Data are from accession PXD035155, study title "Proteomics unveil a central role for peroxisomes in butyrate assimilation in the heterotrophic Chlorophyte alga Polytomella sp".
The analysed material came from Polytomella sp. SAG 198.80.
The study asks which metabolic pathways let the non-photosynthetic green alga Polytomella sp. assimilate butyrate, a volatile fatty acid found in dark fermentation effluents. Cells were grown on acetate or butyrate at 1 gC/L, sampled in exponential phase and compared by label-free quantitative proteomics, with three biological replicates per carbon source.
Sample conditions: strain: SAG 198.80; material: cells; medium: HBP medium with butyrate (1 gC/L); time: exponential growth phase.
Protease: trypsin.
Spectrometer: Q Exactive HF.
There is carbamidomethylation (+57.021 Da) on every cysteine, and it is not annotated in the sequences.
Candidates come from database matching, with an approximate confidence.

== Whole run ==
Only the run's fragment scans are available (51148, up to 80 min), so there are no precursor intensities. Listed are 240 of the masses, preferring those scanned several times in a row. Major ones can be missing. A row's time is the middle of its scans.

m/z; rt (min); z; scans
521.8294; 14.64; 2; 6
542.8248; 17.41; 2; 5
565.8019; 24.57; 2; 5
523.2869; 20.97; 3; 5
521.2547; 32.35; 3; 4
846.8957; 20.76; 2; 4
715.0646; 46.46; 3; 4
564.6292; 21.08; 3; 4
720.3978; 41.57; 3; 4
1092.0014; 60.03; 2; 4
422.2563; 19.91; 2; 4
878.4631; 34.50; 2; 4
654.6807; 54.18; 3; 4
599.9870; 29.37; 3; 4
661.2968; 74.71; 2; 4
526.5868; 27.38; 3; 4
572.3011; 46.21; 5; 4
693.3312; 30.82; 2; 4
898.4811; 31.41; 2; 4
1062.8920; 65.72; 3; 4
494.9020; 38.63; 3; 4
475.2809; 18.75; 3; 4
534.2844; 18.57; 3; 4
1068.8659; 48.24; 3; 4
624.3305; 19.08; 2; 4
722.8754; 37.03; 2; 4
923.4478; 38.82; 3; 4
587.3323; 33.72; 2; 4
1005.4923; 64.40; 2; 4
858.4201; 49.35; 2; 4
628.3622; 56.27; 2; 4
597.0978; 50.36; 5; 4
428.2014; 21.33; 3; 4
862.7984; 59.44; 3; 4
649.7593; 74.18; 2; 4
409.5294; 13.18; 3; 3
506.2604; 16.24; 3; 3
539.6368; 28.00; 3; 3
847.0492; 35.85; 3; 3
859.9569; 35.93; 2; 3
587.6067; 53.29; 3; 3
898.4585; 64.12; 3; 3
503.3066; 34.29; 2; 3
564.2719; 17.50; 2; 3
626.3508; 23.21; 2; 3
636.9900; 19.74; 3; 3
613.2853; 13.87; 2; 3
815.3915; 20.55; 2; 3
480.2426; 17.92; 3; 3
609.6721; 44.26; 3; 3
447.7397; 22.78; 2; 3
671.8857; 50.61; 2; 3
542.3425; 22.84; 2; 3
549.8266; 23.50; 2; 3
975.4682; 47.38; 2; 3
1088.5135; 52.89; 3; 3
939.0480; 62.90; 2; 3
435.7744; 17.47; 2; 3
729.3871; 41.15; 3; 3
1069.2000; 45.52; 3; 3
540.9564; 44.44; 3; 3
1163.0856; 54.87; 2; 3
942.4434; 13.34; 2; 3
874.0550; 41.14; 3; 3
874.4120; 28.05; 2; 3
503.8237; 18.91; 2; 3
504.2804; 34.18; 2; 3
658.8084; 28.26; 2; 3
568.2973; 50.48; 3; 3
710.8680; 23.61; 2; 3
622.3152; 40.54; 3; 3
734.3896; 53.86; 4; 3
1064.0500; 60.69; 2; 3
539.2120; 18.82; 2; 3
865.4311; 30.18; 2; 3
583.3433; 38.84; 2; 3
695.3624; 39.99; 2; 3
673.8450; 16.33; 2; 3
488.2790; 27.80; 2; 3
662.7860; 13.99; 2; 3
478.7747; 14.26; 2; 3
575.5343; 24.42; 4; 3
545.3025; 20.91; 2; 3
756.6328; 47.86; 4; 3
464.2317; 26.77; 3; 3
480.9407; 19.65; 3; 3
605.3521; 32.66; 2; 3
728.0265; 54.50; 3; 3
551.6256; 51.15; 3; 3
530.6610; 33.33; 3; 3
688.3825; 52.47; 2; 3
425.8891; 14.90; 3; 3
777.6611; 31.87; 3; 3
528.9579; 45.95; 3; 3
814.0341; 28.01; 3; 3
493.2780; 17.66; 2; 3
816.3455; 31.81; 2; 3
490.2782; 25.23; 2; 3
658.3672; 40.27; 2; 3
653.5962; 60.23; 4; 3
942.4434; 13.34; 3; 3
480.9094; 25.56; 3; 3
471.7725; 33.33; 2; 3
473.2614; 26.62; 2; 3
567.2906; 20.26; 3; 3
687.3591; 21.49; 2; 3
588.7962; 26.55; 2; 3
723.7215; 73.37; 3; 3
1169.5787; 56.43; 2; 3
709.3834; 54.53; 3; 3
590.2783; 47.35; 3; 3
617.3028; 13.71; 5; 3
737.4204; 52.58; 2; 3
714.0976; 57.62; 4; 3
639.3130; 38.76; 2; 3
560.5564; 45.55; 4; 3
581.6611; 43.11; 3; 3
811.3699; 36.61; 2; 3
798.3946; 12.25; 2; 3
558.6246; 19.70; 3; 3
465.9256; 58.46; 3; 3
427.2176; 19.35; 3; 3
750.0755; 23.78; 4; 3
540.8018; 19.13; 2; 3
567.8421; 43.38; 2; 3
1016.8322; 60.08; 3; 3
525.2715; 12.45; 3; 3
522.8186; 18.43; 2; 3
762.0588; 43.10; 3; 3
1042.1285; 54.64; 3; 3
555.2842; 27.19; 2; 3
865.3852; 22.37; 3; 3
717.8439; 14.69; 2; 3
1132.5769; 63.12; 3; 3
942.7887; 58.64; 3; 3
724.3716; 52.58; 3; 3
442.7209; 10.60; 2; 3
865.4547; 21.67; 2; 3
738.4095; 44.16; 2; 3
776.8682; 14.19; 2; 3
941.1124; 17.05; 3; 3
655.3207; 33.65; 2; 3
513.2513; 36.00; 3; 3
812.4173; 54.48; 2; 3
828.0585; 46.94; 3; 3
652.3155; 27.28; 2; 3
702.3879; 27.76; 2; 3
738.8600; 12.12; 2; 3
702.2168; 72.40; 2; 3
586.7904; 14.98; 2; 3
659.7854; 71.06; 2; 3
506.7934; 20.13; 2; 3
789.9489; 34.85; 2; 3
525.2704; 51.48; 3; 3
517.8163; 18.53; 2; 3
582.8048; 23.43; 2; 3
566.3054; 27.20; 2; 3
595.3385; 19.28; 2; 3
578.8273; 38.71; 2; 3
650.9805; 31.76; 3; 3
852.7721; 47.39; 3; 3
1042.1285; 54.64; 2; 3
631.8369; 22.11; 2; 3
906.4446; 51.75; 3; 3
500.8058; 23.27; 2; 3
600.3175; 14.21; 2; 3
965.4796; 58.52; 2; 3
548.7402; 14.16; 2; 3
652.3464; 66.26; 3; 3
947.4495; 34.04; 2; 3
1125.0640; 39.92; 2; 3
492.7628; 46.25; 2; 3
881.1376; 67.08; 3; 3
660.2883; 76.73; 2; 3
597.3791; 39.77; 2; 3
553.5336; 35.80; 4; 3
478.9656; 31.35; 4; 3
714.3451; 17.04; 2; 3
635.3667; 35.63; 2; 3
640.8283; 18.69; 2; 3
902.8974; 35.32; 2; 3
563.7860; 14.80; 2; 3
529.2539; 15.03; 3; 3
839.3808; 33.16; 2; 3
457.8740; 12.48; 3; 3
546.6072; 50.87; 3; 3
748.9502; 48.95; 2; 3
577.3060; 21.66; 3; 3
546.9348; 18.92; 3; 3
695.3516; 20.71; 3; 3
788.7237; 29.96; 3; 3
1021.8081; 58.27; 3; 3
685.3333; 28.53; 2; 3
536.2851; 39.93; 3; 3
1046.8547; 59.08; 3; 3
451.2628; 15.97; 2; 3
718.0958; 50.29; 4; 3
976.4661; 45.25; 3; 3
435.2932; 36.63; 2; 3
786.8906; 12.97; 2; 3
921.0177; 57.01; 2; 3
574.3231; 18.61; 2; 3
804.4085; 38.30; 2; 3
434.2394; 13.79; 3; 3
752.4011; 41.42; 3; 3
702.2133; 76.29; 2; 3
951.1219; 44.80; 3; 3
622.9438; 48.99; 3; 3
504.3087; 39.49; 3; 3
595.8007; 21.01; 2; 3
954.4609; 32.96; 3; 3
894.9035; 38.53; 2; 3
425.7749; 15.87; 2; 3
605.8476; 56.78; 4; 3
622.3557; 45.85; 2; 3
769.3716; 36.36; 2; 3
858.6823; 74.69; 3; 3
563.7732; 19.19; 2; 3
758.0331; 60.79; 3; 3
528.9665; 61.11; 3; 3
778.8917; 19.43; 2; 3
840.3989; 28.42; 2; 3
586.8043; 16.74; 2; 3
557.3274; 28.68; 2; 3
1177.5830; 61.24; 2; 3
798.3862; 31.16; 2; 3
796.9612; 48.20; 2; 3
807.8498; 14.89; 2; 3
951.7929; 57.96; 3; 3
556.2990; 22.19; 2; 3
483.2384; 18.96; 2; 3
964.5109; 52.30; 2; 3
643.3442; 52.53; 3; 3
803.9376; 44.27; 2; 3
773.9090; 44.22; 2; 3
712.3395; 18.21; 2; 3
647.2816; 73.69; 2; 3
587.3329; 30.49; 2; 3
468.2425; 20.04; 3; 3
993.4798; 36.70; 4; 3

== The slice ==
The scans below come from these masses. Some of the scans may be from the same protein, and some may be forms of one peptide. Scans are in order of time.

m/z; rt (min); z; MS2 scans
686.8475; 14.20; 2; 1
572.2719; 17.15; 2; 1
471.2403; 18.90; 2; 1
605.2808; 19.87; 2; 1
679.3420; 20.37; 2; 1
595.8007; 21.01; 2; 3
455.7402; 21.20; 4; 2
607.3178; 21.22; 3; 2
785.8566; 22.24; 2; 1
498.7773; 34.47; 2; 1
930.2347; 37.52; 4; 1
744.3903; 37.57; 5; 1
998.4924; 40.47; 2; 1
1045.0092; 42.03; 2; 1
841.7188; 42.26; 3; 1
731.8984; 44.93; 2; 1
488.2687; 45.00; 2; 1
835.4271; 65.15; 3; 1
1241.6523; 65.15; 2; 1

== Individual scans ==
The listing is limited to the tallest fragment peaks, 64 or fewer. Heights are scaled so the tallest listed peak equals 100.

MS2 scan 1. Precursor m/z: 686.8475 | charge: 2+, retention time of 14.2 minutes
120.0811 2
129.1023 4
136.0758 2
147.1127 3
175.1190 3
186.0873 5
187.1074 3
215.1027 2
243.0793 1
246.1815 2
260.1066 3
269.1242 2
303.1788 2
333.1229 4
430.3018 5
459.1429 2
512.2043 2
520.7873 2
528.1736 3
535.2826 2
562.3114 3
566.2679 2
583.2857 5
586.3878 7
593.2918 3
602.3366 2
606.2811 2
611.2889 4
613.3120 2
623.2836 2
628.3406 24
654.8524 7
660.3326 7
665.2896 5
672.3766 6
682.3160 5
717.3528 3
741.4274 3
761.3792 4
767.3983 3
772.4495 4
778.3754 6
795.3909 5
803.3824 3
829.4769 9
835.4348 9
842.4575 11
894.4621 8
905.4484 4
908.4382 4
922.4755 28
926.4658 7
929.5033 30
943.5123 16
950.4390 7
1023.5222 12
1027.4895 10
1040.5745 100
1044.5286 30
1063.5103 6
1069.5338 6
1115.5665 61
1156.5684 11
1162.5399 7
Call: ANM[Oxidation]PNGGEGVALVK (very strong)
Source protein: Thiopurine S-methyltransferase (PPAR00522_LOCUS8083, A0A6U0VE35, Polytomella parva)
Peak annotations: 147.1127 [y1], 246.1815 [y2], 430.3018 [y4], 586.3878 [y6], 772.4495 [y8], 829.4769 [y9], 943.5123 [y10], 1040.5745 [y11], 520.7873 [y11 2+], 186.0873 [b2], 333.1229 [b3], 129.1023 [y1-H2O], 269.1242 [b3-CH4SO], 1063.5103 [b12-CH4SO], 654.8524 [parent-CH4SO 2+]
Likely co-fragmented peptide: MQADSTLPVEQR/2 at m/z 687.84, with 175.1190 [y1], 260.1066 [b2], 303.1788 [y2], 628.3406 [y5], 741.4274 [y6], 929.5033 [y8], 1044.5286 [y9], 1115.5665 [y10]

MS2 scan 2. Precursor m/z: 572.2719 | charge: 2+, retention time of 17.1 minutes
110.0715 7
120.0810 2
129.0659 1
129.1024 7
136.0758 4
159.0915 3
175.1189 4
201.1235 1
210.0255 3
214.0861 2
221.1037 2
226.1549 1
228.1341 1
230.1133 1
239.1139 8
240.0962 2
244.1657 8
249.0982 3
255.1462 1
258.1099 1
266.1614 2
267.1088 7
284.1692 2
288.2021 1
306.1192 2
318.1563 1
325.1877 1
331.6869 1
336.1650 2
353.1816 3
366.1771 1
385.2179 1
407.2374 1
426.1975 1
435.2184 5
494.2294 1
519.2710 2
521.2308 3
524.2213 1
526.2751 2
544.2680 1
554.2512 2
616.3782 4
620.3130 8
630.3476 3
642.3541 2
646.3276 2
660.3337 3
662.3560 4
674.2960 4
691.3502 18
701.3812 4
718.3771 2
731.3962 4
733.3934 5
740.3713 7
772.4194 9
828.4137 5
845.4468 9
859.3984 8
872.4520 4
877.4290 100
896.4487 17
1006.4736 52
Call: HEWATSWAR (very strong)
Source protein: Thiopurine S-methyltransferase (PPAR00522_LOCUS8083, A0A6U0VE35, Polytomella parva)
Peak annotations: 175.1189 [y1], 519.2710 [y4], 620.3130 [y5], 691.3502 [y6], 877.4290 [y7], 1006.4736 [y8], 267.1088 [b2], 524.2213 [b4], 249.0982 [b2-H2O], 239.1139 [a2], 110.0715 [imm. H], 159.0915 [imm. W]

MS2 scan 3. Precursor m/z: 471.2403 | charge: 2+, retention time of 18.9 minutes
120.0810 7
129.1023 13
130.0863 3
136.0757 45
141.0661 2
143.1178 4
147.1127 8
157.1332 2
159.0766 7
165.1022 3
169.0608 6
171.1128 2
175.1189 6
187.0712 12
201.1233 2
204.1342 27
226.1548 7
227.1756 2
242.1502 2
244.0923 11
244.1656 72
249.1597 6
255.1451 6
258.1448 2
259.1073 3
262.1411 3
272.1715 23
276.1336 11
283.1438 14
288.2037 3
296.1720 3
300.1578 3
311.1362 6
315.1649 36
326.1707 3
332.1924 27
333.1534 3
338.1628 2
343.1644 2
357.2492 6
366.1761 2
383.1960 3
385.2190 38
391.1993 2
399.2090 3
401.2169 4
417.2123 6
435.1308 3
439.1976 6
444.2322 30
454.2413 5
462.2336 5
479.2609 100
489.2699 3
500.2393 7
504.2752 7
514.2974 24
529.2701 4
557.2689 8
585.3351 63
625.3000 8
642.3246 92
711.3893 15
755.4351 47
Call: EGLYFQGK (very strong)
Source protein: dihydroxy-acid dehydratase (PPAR00522_LOCUS10829, A0A7S0YG48, Polytomella parva)
Peak annotations: 147.1127 [y1], 204.1342 [y2], 332.1924 [y3], 479.2609 [y4], 642.3246 [y5], 187.0712 [b2], 300.1578 [b3], 129.1023 [y1-H2O], 130.0863 [y1-NH3], 315.1649 [y3-NH3], 625.3000 [y5-NH3], 169.0608 [b2-H2O], 159.0766 [a2], 462.2336 [parent-H2O 2+], 143.1178 [int. GL-CO], 171.1128 [int. GL], 276.1336 [int. FQ], 283.1438 [int. YF-CO], 311.1362 [int. YF], 333.1534 [int. FQG], 439.1976 [int. YFQ], 120.0810 [imm. F], 136.0757 [imm. Y]

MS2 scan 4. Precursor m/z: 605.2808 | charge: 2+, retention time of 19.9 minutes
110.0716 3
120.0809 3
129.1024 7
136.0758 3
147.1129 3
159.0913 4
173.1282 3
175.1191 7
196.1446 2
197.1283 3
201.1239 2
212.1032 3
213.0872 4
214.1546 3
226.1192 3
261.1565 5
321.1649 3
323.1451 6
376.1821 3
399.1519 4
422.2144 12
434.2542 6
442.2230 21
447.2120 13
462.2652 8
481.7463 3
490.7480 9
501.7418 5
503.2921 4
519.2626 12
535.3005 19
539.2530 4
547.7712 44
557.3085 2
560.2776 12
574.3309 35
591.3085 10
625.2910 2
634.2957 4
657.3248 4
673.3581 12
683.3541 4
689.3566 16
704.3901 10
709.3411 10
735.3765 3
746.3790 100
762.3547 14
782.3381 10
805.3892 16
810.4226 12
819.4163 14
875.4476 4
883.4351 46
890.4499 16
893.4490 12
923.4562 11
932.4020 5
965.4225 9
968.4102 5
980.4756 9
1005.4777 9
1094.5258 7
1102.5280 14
Call: QLWNEYDNK (strong)
Source protein: Thiopurine S-methyltransferase (PPAR00522_LOCUS8083, A0A6U0VE35, Polytomella parva)
Peak annotations: 147.1129 [y1], 261.1565 [y2], 376.1821 [y3], 539.2530 [y4], 782.3381 [y6], 968.4102 [y7], 129.1024 [y1-H2O], 214.1546 [a2], 136.0758 [imm. Y], 159.0913 [imm. W]

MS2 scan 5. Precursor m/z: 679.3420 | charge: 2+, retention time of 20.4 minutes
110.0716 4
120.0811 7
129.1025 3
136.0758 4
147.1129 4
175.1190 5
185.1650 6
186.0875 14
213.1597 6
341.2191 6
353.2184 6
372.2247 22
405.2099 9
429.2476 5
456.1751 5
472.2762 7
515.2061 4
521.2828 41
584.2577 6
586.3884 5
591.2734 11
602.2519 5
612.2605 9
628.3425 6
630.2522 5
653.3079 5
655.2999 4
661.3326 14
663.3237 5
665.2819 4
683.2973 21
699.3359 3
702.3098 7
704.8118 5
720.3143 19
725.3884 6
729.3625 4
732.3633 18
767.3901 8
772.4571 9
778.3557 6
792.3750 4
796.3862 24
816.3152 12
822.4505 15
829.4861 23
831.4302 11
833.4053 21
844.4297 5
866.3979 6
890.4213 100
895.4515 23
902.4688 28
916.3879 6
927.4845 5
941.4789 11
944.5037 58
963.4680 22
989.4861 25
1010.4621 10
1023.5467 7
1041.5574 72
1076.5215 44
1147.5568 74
Compared with scan 1, this peptide measures about 15.01 Da lighter. The peaks in common include that scan's b2, y1, y6, y8 and y9.
Call: ANMPN[Deamidated]GGEGVALVK (very strong)
Source protein: Thiopurine S-methyltransferase (PPAR00522_LOCUS8083, A0A6U0VE35, Polytomella parva)
Peak annotations: 147.1129 [y1], 586.3884 [y6], 772.4571 [y8], 829.4861 [y9], 944.5037 [y10], 1041.5574 [y11], 521.2828 [y11 2+], 186.0875 [b2], 129.1025 [y1-H2O], 927.4845 [y10-NH3], 1023.5467 [y11-H2O], 341.2191 [int. GVAL], 456.1751 [int. PN[Deamidated]GGE]

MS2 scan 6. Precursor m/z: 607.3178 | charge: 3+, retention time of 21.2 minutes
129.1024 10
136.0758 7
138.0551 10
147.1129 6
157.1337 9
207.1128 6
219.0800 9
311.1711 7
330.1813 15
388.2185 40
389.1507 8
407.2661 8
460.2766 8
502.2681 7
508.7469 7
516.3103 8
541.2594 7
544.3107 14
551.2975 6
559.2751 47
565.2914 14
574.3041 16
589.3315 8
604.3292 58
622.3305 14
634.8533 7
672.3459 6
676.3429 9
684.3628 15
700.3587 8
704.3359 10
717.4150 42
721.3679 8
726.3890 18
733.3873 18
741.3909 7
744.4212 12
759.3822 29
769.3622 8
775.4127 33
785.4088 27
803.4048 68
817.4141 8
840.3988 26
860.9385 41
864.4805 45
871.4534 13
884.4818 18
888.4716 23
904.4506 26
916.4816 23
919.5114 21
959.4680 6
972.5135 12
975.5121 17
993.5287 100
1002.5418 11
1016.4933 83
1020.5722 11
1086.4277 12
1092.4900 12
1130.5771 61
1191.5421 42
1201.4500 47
Call: VSDRTPFLCDLKPSGK (very strong)
Source protein: dihydroxy-acid dehydratase (PPAR00522_LOCUS10829, A0A7S0YG48, Polytomella parva)
Peak annotations: 147.1129 [y1], 388.2185 [y4], 516.3103 [y5], 744.4212 [y7], 904.4506 [y8], 817.4141 [y14 2+], 860.9385 [y15 2+], 559.2751 [b5], 803.4048 [b7], 916.4816 [b8], 1191.5421 [b10], 129.1024 [y1-H2O], 574.3041 [y10-NH3 2+], 622.3305 [y11-H2O 2+], 541.2594 [b5-H2O]
Likely co-fragmented peptide: AM[Oxidation]EFIGSAIEK/2 at m/z 606.30, with 219.0800 [b2], 460.2766 [y4], 604.3292 [y6], 717.4150 [y7], 864.4805 [y8]

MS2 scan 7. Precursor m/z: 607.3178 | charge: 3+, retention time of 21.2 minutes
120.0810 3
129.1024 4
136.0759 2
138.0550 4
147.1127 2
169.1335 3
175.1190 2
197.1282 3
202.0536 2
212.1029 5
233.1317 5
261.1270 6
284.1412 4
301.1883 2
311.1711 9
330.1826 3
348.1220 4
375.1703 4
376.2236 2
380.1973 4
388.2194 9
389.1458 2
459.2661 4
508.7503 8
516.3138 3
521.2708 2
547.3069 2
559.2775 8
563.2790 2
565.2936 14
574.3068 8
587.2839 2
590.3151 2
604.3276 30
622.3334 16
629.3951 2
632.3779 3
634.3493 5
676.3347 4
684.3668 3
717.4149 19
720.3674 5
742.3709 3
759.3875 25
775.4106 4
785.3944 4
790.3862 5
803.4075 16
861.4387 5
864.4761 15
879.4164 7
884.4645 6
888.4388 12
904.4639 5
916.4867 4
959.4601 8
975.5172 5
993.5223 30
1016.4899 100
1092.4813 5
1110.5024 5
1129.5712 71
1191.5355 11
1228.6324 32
Same precursor as scan 6 and at about the same time. Shared peaks include that scan's b5, b7, b8, b10, y1, y4, y5 and y8.
Call: VSDRTPFLCDLKPSGK (strong)
Source protein: dihydroxy-acid dehydratase (PPAR00522_LOCUS10829, A0A7S0YG48, Polytomella parva)
Peak annotations: 147.1127 [y1], 388.2194 [y4], 516.3138 [y5], 629.3951 [y6], 904.4639 [y8], 559.2775 [b5], 803.4075 [b7], 916.4867 [b8], 1191.5355 [b10], 129.1024 [y1-H2O], 622.3334 [y11-H2O 2+], 785.3944 [b7-H2O], 775.4106 [a7], 120.0810 [imm. F]
Likely co-fragmented peptide: AM[Oxidation]EFIGSAIEK/2 at m/z 606.30, with 348.1220 [b3], 547.3069 [y5], 604.3276 [y6], 717.4149 [y7], 864.4761 [y8], 993.5223 [y9]

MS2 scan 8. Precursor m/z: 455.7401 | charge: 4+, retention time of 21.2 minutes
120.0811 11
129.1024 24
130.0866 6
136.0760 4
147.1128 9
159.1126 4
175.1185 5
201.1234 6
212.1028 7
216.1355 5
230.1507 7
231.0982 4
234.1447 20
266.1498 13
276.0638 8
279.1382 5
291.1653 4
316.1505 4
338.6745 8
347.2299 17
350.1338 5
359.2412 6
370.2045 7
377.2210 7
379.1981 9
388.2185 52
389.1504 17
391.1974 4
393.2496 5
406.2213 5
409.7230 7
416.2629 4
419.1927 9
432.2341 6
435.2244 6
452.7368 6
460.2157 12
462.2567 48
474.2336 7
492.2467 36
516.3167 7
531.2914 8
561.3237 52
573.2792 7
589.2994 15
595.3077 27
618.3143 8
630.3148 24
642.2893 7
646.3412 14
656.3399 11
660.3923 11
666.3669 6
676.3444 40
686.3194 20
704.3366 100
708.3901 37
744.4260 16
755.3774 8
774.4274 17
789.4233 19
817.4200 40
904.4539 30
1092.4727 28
Same neutral mass as scan 6, in a different charge state and at about the same time. Recurring here: that scan's y1, y4, y5, y7, y8 and y14 2+.
Call: VSDRTPFLCDLKPSGK (very strong)
Source protein: dihydroxy-acid dehydratase (PPAR00522_LOCUS10829, A0A7S0YG48, Polytomella parva)
Peak annotations: 147.1128 [y1], 291.1653 [y3], 388.2185 [y4], 516.3167 [y5], 744.4260 [y7], 904.4539 [y8], 452.7368 [y8 2+], 817.4200 [y14 2+], 656.3399 [b6], 129.1024 [y1-H2O], 130.0866 [y1-NH3], 370.2045 [y4-H2O], 159.1126 [a2], 389.1504 [int. LCD], 460.2157 [int. SDRT], 120.0811 [imm. F]

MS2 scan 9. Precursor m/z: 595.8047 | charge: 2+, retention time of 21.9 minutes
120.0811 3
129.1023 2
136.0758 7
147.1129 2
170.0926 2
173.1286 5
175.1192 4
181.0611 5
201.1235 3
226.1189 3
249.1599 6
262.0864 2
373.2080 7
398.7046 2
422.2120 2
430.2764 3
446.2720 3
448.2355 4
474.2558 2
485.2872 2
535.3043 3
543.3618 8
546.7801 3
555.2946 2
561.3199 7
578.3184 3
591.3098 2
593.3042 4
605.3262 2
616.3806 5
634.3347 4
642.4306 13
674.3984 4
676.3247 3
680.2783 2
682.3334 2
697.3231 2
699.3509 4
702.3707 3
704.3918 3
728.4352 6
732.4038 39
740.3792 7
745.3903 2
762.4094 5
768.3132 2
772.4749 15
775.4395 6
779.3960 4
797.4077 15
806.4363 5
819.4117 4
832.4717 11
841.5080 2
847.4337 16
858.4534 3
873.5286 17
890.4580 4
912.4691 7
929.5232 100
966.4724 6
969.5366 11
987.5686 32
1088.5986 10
Call: NM[Oxidation]PGTIIAMAR (very strong)
Source protein: dihydroxy-acid dehydratase (PPAR00522_LOCUS10829, A0A7S0YG48, Polytomella parva)
Peak annotations: 175.1192 [y1], 448.2355 [y4], 561.3199 [y5], 674.3984 [y6], 775.4395 [y7], 832.4717 [y8], 929.5232 [y9], 262.0864 [b2]

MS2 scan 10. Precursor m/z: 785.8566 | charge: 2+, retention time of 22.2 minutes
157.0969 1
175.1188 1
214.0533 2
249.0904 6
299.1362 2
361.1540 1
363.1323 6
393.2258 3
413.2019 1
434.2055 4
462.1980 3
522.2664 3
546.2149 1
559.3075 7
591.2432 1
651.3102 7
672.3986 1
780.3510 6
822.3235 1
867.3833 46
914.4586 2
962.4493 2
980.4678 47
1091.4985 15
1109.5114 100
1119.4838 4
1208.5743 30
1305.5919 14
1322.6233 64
Call: TM[Oxidation]NVEISEEEFAR (very strong)
Source protein: dihydroxy-acid dehydratase (PPAR00522_LOCUS10829, A0A7S0YG48, Polytomella parva)
Peak annotations: 175.1188 [y1], 393.2258 [y3], 522.2664 [y4], 651.3102 [y5], 780.3510 [y6], 867.3833 [y7], 980.4678 [y8], 1109.5114 [y9], 1208.5743 [y10], 1322.6233 [y11], 249.0904 [b2], 363.1323 [b3], 462.1980 [b4], 591.2432 [b5], 962.4493 [y8-H2O], 1091.4985 [y9-H2O], 1305.5919 [y11-NH3], 299.1362 [b3-CH4SO], 434.2055 [a4], 361.1540 [int. M[Oxidation]NV]

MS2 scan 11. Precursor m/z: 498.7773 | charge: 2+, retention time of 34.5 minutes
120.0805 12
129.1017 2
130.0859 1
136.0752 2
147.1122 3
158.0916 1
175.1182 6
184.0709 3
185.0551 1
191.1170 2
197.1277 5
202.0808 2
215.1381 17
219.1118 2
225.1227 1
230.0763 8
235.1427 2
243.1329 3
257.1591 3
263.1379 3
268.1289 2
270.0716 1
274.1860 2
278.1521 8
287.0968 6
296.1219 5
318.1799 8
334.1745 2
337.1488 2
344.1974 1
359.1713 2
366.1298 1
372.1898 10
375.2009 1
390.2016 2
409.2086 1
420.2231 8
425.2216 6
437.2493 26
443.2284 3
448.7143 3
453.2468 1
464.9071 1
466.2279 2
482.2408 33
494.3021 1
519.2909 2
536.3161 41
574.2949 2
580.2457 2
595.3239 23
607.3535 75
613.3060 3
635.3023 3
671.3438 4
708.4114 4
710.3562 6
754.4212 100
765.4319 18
Call: ELFAVYVR (very strong)
Source protein: Thiopurine S-methyltransferase (PPAR00522_LOCUS8083, A0A6U0VE35, Polytomella parva)
Peak annotations: 175.1182 [y1], 274.1860 [y2], 437.2493 [y3], 536.3161 [y4], 607.3535 [y5], 754.4212 [y6], 243.1329 [b2], 390.2016 [b3], 158.0916 [y1-NH3], 257.1591 [y2-NH3], 420.2231 [y3-NH3], 519.2909 [y4-NH3], 225.1227 [b2-H2O], 372.1898 [b3-H2O], 443.2284 [b4-H2O], 215.1381 [a2], 191.1170 [int. FA-CO], 219.1118 [int. FA], 235.1427 [int. VY-CO], 263.1379 [int. VY], 318.1799 [int. FAV], 334.1745 [int. AVY], 120.0805 [imm. F], 136.0752 [imm. Y]

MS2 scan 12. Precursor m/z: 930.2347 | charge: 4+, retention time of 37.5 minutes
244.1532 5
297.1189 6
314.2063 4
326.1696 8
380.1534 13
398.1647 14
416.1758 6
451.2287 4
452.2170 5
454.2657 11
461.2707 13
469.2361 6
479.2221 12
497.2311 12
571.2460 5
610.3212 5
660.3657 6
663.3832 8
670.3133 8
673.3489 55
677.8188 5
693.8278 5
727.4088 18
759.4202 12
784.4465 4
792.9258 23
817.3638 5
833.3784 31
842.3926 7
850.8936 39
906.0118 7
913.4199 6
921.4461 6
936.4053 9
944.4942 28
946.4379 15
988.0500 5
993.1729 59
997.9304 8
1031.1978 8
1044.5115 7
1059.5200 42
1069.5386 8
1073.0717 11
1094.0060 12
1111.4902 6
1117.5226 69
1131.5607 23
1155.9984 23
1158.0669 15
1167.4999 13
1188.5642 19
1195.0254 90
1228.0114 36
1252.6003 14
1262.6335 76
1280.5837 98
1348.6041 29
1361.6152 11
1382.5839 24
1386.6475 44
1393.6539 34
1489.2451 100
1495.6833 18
Call: EGQTVILPVEKPIKPEGHLQMLYGNLCPDGSVAK (strong)
Source protein: dihydroxy-acid dehydratase (PPAR00522_LOCUS10829, A0A7S0YG48, Polytomella parva)
Peak annotations: 461.2707 [y5], 673.3489 [y7], 833.3784 [y8], 1117.5226 [y11], 1280.5837 [y12], 1393.6539 [y13], 1262.6335 [y23 2+], 1489.2451 [y27 2+], 993.1729 [y27 3+], 416.1758 [b4], 297.1189 [b3-H2O], 398.1647 [b4-H2O], 497.2311 [b5-H2O], 610.3212 [b6-H2O], 314.2063 [int. TVI], 326.1696 [int. PVE], 454.2657 [int. PVEK]

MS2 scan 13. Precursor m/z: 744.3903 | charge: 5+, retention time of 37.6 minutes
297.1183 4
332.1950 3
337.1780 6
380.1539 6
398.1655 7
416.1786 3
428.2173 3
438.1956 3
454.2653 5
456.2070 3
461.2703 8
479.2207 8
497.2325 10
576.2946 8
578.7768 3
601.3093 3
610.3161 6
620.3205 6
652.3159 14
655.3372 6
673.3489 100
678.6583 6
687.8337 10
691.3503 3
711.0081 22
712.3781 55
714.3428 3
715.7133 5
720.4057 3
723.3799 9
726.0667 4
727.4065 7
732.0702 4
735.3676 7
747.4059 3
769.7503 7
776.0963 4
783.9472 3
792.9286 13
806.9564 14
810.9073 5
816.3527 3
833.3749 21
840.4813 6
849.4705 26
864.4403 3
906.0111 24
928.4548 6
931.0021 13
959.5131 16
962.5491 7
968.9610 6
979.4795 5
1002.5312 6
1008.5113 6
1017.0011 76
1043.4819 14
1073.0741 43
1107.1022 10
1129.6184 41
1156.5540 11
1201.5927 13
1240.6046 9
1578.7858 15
The same neutral mass as scan 12, in a different charge state and at about the same time. The peaks in common include scan 12's b4, y5, y7 and y8.
Call: EGQTVILPVEKPIKPEGHLQMLYGNLCPDGSVAK (weak)
Source protein: dihydroxy-acid dehydratase (PPAR00522_LOCUS10829, A0A7S0YG48, Polytomella parva), if the peptide is right
Peak annotations: 461.2703 [y5], 576.2946 [y6], 673.3489 [y7], 337.1780 [y7 2+], 833.3749 [y8], 416.1786 [b4], 732.0702 [b20 3+], 655.3372 [y7-H2O], 816.3527 [y8-NH3], 928.4548 [y9-H2O], 1043.4819 [y10-NH3], 297.1183 [b3-H2O], 398.1655 [b4-H2O], 497.2325 [b5-H2O], 610.3161 [b6-H2O], 806.9564 [b15-NH3 2+], 454.2653 [int. PVEK], 456.2070 [int. PDGSV]

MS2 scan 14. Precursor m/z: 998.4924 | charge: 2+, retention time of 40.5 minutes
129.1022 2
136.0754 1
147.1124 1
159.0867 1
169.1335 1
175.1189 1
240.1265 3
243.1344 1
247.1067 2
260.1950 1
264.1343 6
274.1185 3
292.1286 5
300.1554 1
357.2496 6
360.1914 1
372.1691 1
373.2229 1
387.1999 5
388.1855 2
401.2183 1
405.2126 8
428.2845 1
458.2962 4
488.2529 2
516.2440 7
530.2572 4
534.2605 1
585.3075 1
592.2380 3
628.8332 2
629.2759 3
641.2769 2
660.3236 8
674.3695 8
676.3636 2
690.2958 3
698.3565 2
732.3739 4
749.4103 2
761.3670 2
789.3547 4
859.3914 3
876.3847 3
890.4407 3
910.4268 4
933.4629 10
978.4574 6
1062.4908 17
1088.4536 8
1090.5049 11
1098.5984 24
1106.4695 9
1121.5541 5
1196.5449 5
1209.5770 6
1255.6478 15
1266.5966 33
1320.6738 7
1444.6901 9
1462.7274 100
Call: QYLEPVGFECVSETPLK (very strong)
Source protein: Thiopurine S-methyltransferase (PPAR00522_LOCUS8083, A0A6U0VE35, Polytomella parva)
Peak annotations: 147.1124 [y1], 260.1950 [y2], 357.2496 [y3], 458.2962 [y4], 674.3695 [y6], 933.4629 [y8], 1209.5770 [y10], 1266.5966 [y11], 1462.7274 [y13], 292.1286 [b2], 405.2126 [b3], 534.2605 [b4], 129.1022 [y1-H2O], 274.1185 [b2-H2O], 387.1999 [b3-H2O], 388.1855 [b3-NH3], 516.2440 [b4-H2O], 264.1343 [a2], 243.1344 [int. LE], 401.2183 [int. PVGF], 530.2572 [int. PVGFE], 136.0754 [imm. Y]

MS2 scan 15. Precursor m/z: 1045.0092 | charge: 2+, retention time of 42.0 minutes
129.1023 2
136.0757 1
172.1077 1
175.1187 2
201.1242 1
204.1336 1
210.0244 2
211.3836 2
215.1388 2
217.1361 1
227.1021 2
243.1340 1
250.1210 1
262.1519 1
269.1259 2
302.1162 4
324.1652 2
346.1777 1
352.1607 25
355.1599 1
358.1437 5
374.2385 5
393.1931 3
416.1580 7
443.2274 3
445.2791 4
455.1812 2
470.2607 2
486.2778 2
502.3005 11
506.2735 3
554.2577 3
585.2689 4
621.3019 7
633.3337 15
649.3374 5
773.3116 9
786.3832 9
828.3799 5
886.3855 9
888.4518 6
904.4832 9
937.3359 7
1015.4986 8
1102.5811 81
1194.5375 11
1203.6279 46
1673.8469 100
Call: GGPGM[Oxidation]PEMLTPTSAIMGAGLGK (strong)
Source protein: dihydroxy-acid dehydratase (PPAR00522_LOCUS10829, A0A7S0YG48, Polytomella parva)
Peak annotations: 204.1336 [y2], 374.2385 [y4], 445.2791 [y5], 502.3005 [y6], 633.3337 [y7], 904.4832 [y10], 1102.5811 [y12], 1203.6279 [y13], 1673.8469 [y17], 269.1259 [b4], 416.1580 [b5], 886.3855 [b9], 129.1023 [y1-H2O], 352.1607 [b5-CH4SO], 215.1388 [int. LT], 227.1021 [int. PE], 302.1162 [int. PGM[Oxidation]], 346.1777 [int. MLT], 358.1437 [int. PEM], 443.2274 [int. MLTP], 470.2607 [int. PTSAI]

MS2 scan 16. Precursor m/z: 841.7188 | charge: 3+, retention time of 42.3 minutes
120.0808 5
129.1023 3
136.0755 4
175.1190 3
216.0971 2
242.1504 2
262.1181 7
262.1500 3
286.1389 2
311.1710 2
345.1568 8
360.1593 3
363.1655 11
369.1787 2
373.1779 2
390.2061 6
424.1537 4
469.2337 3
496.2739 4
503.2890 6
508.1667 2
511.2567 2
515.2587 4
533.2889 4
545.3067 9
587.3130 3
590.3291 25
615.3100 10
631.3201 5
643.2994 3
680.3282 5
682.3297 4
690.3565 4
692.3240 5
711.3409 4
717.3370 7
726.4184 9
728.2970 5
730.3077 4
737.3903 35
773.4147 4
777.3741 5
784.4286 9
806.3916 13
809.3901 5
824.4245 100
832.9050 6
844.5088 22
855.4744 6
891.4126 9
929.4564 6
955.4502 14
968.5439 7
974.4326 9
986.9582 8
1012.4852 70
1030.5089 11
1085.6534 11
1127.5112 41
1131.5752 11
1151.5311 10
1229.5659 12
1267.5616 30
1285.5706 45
Call: FNTIGVSDGISM[Oxidation]GTDGMSFSLQSR (very strong)
Source protein: dihydroxy-acid dehydratase (PPAR00522_LOCUS10829, A0A7S0YG48, Polytomella parva)
Peak annotations: 175.1190 [y1], 262.1500 [y2], 390.2061 [y3], 503.2890 [y4], 590.3291 [y5], 737.3903 [y6], 824.4245 [y7], 955.4502 [y8], 1012.4852 [y9], 1127.5112 [y10], 1285.5706 [y12], 643.2994 [y12 2+], 262.1181 [b2], 363.1655 [b3], 891.4126 [b9], 373.1779 [y3-NH3], 469.2337 [y8-H2O 2+], 1267.5616 [y12-H2O], 986.9582 [y19-H2O 2+], 345.1568 [b3-H2O], 515.2587 [b5-H2O], 615.3100 [b6-NH3], 216.0971 [int. NT], 242.1504 [int. LQ], 286.1389 [int. DGI], 120.0808 [imm. F]

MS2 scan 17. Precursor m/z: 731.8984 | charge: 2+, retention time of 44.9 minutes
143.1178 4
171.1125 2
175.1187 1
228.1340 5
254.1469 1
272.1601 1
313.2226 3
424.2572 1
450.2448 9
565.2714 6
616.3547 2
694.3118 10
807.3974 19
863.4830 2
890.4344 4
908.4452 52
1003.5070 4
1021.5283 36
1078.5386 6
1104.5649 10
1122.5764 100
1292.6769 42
Call: AVGITLTLEDFQR (very strong)
Source protein: dihydroxy-acid dehydratase (PPAR00522_LOCUS10829, A0A7S0YG48, Polytomella parva)
Peak annotations: 175.1187 [y1], 450.2448 [y3], 565.2714 [y4], 694.3118 [y5], 807.3974 [y6], 908.4452 [y7], 1021.5283 [y8], 1122.5764 [y9], 1292.6769 [y11], 171.1125 [b2], 228.1340 [b3], 890.4344 [y7-H2O], 1104.5649 [y9-H2O], 424.2572 [b5-H2O], 143.1178 [a2], 254.1469 [int. GIT-H2O], 272.1601 [int. GIT]

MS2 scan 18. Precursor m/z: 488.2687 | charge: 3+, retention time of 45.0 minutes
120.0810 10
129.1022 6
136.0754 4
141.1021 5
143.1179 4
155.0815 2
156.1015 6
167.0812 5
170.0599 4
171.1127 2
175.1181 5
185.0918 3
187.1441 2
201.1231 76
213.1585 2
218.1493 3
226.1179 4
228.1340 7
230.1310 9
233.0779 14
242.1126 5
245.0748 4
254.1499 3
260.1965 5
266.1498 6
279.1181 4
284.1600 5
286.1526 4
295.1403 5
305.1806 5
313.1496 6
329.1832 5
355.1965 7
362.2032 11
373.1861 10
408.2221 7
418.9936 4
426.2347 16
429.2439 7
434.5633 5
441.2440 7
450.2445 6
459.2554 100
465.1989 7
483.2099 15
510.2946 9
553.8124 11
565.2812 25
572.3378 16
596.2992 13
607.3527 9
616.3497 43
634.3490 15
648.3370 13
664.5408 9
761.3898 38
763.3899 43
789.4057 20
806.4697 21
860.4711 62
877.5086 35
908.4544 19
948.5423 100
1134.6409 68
Same neutral mass as scan 17, in a different charge state and at about the same time. Recurring here: that scan's b2, b3, y1, y3, y4 and y7.
Call: AVGITLTLEDFQR (strong)
Source protein: dihydroxy-acid dehydratase (PPAR00522_LOCUS10829, A0A7S0YG48, Polytomella parva)
Peak annotations: 175.1181 [y1], 450.2445 [y3], 565.2812 [y4], 908.4544 [y7], 171.1127 [b2], 228.1340 [b3], 286.1526 [y2-NH3], 143.1179 [a2], 120.0810 [imm. F]

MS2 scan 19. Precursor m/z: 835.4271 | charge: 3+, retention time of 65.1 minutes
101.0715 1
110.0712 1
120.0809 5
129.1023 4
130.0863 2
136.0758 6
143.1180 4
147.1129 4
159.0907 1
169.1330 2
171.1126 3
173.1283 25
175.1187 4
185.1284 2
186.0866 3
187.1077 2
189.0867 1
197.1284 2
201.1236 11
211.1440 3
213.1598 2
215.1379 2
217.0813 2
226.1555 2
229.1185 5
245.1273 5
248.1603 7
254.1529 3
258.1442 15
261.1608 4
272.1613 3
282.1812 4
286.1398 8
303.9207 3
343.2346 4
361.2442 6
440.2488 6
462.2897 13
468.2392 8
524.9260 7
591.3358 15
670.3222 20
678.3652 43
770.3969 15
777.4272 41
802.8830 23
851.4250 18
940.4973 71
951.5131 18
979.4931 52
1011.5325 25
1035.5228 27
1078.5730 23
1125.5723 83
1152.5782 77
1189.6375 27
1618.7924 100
Call: SLGLDLSTVAVETANAYVSETLTK, carrying a sodium ion in place of a proton (+21.982 Da) at an undetermined site (strong)
Source protein: Thiopurine S-methyltransferase (PPAR00522_LOCUS8083, A0A6U0VE35, Polytomella parva)
Peak annotations: 147.1129 [y1], 248.1603 [y2], 361.2442 [y3], 462.2897 [y4], 591.3358 [y5], 678.3652 [y6], 777.4272 [y7], 940.4973 [y8], 1011.5325 [y9], 1125.5723 [y10], 1152.5782 [y22 2+], 201.1236 [b2], 258.1442 [b3], 979.4931 [b10], 1078.5730 [b11], 129.1023 [y1-H2O], 130.0863 [y1-NH3], 343.2346 [y3-H2O], 173.1283 [a2], 951.5131 [a10], 143.1180 [int. LG-CO], 171.1126 [int. LG], 186.0866 [int. AN], 187.1077 [int. VS], 189.0867 [int. ST], 197.1284 [int. TL-H2O], 215.1379 [int. TL], 217.0813 [int. SE], 229.1185 [int. VE], 272.1613 [int. TVA], 136.0758 [imm. Y]

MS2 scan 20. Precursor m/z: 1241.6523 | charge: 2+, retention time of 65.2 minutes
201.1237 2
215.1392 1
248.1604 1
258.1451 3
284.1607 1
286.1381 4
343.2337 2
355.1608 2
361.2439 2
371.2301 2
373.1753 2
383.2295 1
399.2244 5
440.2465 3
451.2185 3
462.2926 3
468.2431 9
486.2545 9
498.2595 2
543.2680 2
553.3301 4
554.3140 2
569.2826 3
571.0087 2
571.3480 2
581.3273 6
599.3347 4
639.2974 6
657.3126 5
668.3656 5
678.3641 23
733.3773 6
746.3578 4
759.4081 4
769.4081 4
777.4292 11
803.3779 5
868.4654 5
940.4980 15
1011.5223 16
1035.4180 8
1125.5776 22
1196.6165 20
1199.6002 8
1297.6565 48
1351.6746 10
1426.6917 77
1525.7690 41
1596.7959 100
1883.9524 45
Against scan 19, the neutral mass is about 21.97 Da lighter. Shared peaks include that scan's y2, y3, y4, y6, y7, y8, y9 and y10.
Call: SLGLDLSTVAVETANAYVSETLTK (very strong)
Source protein: Thiopurine S-methyltransferase (PPAR00522_LOCUS8083, A0A6U0VE35, Polytomella parva)
Peak annotations: 248.1604 [y2], 361.2439 [y3], 462.2926 [y4], 678.3641 [y6], 777.4292 [y7], 940.4980 [y8], 1011.5223 [y9], 1125.5776 [y10], 1196.6165 [y11], 1297.6565 [y12], 1426.6917 [y13], 1525.7690 [y14], 1596.7959 [y15], 1883.9524 [y18], 201.1237 [b2], 258.1451 [b3], 371.2301 [b4], 486.2545 [b5], 599.3347 [b6], 343.2337 [y3-H2O], 468.2431 [b5-H2O], 581.3273 [b6-H2O], 668.3656 [b7-H2O], 769.4081 [b8-H2O], 868.4654 [b9-H2O], 215.1392 [int. TL], 286.1381 [int. GLD], 399.2244 [int. LGLD]

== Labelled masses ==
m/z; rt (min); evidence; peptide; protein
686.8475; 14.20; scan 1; ANM[Oxidation]PNGGEGVALVK; Thiopurine S-methyltransferase (A0A6U0VE35)
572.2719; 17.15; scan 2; HEWATSWAR; Thiopurine S-methyltransferase (A0A6U0VE35)
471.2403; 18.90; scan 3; EGLYFQGK; dihydroxy-acid dehydratase (A0A7S0YG48)
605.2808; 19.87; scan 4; QLWNEYDNK; Thiopurine S-methyltransferase (A0A6U0VE35)
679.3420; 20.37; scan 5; ANMPN[Deamidated]GGEGVALVK; Thiopurine S-methyltransferase (A0A6U0VE35)
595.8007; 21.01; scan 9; NM[Oxidation]PGTIIAMAR; dihydroxy-acid dehydratase (A0A7S0YG48)
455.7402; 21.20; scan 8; VSDRTPFLCDLKPSGK; dihydroxy-acid dehydratase (A0A7S0YG48)
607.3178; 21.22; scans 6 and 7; VSDRTPFLCDLKPSGK; dihydroxy-acid dehydratase (A0A7S0YG48)
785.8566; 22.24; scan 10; TM[Oxidation]NVEISEEEFAR; dihydroxy-acid dehydratase (A0A7S0YG48)
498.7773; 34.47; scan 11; ELFAVYVR; Thiopurine S-methyltransferase (A0A6U0VE35)
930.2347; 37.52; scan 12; EGQTVILPVEKPIKPEGHLQMLYGNLCPDGSVAK; dihydroxy-acid dehydratase (A0A7S0YG48)
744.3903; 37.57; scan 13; EGQTVILPVEKPIKPEGHLQMLYGNLCPDGSVAK (uncertain); dihydroxy-acid dehydratase (A0A7S0YG48), if the peptide is right
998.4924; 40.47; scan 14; QYLEPVGFECVSETPLK; Thiopurine S-methyltransferase (A0A6U0VE35)
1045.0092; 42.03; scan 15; GGPGM[Oxidation]PEMLTPTSAIMGAGLGK; dihydroxy-acid dehydratase (A0A7S0YG48)
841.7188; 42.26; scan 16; FNTIGVSDGISM[Oxidation]GTDGMSFSLQSR; dihydroxy-acid dehydratase (A0A7S0YG48)
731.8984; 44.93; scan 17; AVGITLTLEDFQR; dihydroxy-acid dehydratase (A0A7S0YG48)
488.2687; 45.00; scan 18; AVGITLTLEDFQR; dihydroxy-acid dehydratase (A0A7S0YG48)
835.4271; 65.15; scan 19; SLGLDLSTVAVETANAYVSETLTK plus a sodium ion in place of a proton (+21.982 Da), site not determined; Thiopurine S-methyltransferase (A0A6U0VE35)
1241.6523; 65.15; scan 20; SLGLDLSTVAVETANAYVSETLTK; Thiopurine S-methyltransferase (A0A6U0VE35)

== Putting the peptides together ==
- Scans 1, 2, 4, 5, 11, 14, 19 and 20: 6 peptides of Thiopurine S-methyltransferase (PPAR00522_LOCUS8083, A0A6U0VE35, Polytomella parva). These scans cover residues 60-68, 130-167, 199-207, 243-259 and 271-278 of its 279 residues.
- Scans 3, 6, 7, 8, 9, 10, 12, 15, 16, 17 and 18: 8 peptides of dihydroxy-acid dehydratase (PPAR00522_LOCUS10829, A0A7S0YG48, Polytomella parva). These scans cover residues 116-139, 167-177, 327-355, 404-437, 442-449, 484-505 and 554-566 of its 601 residues. Scan 13 may belong here too.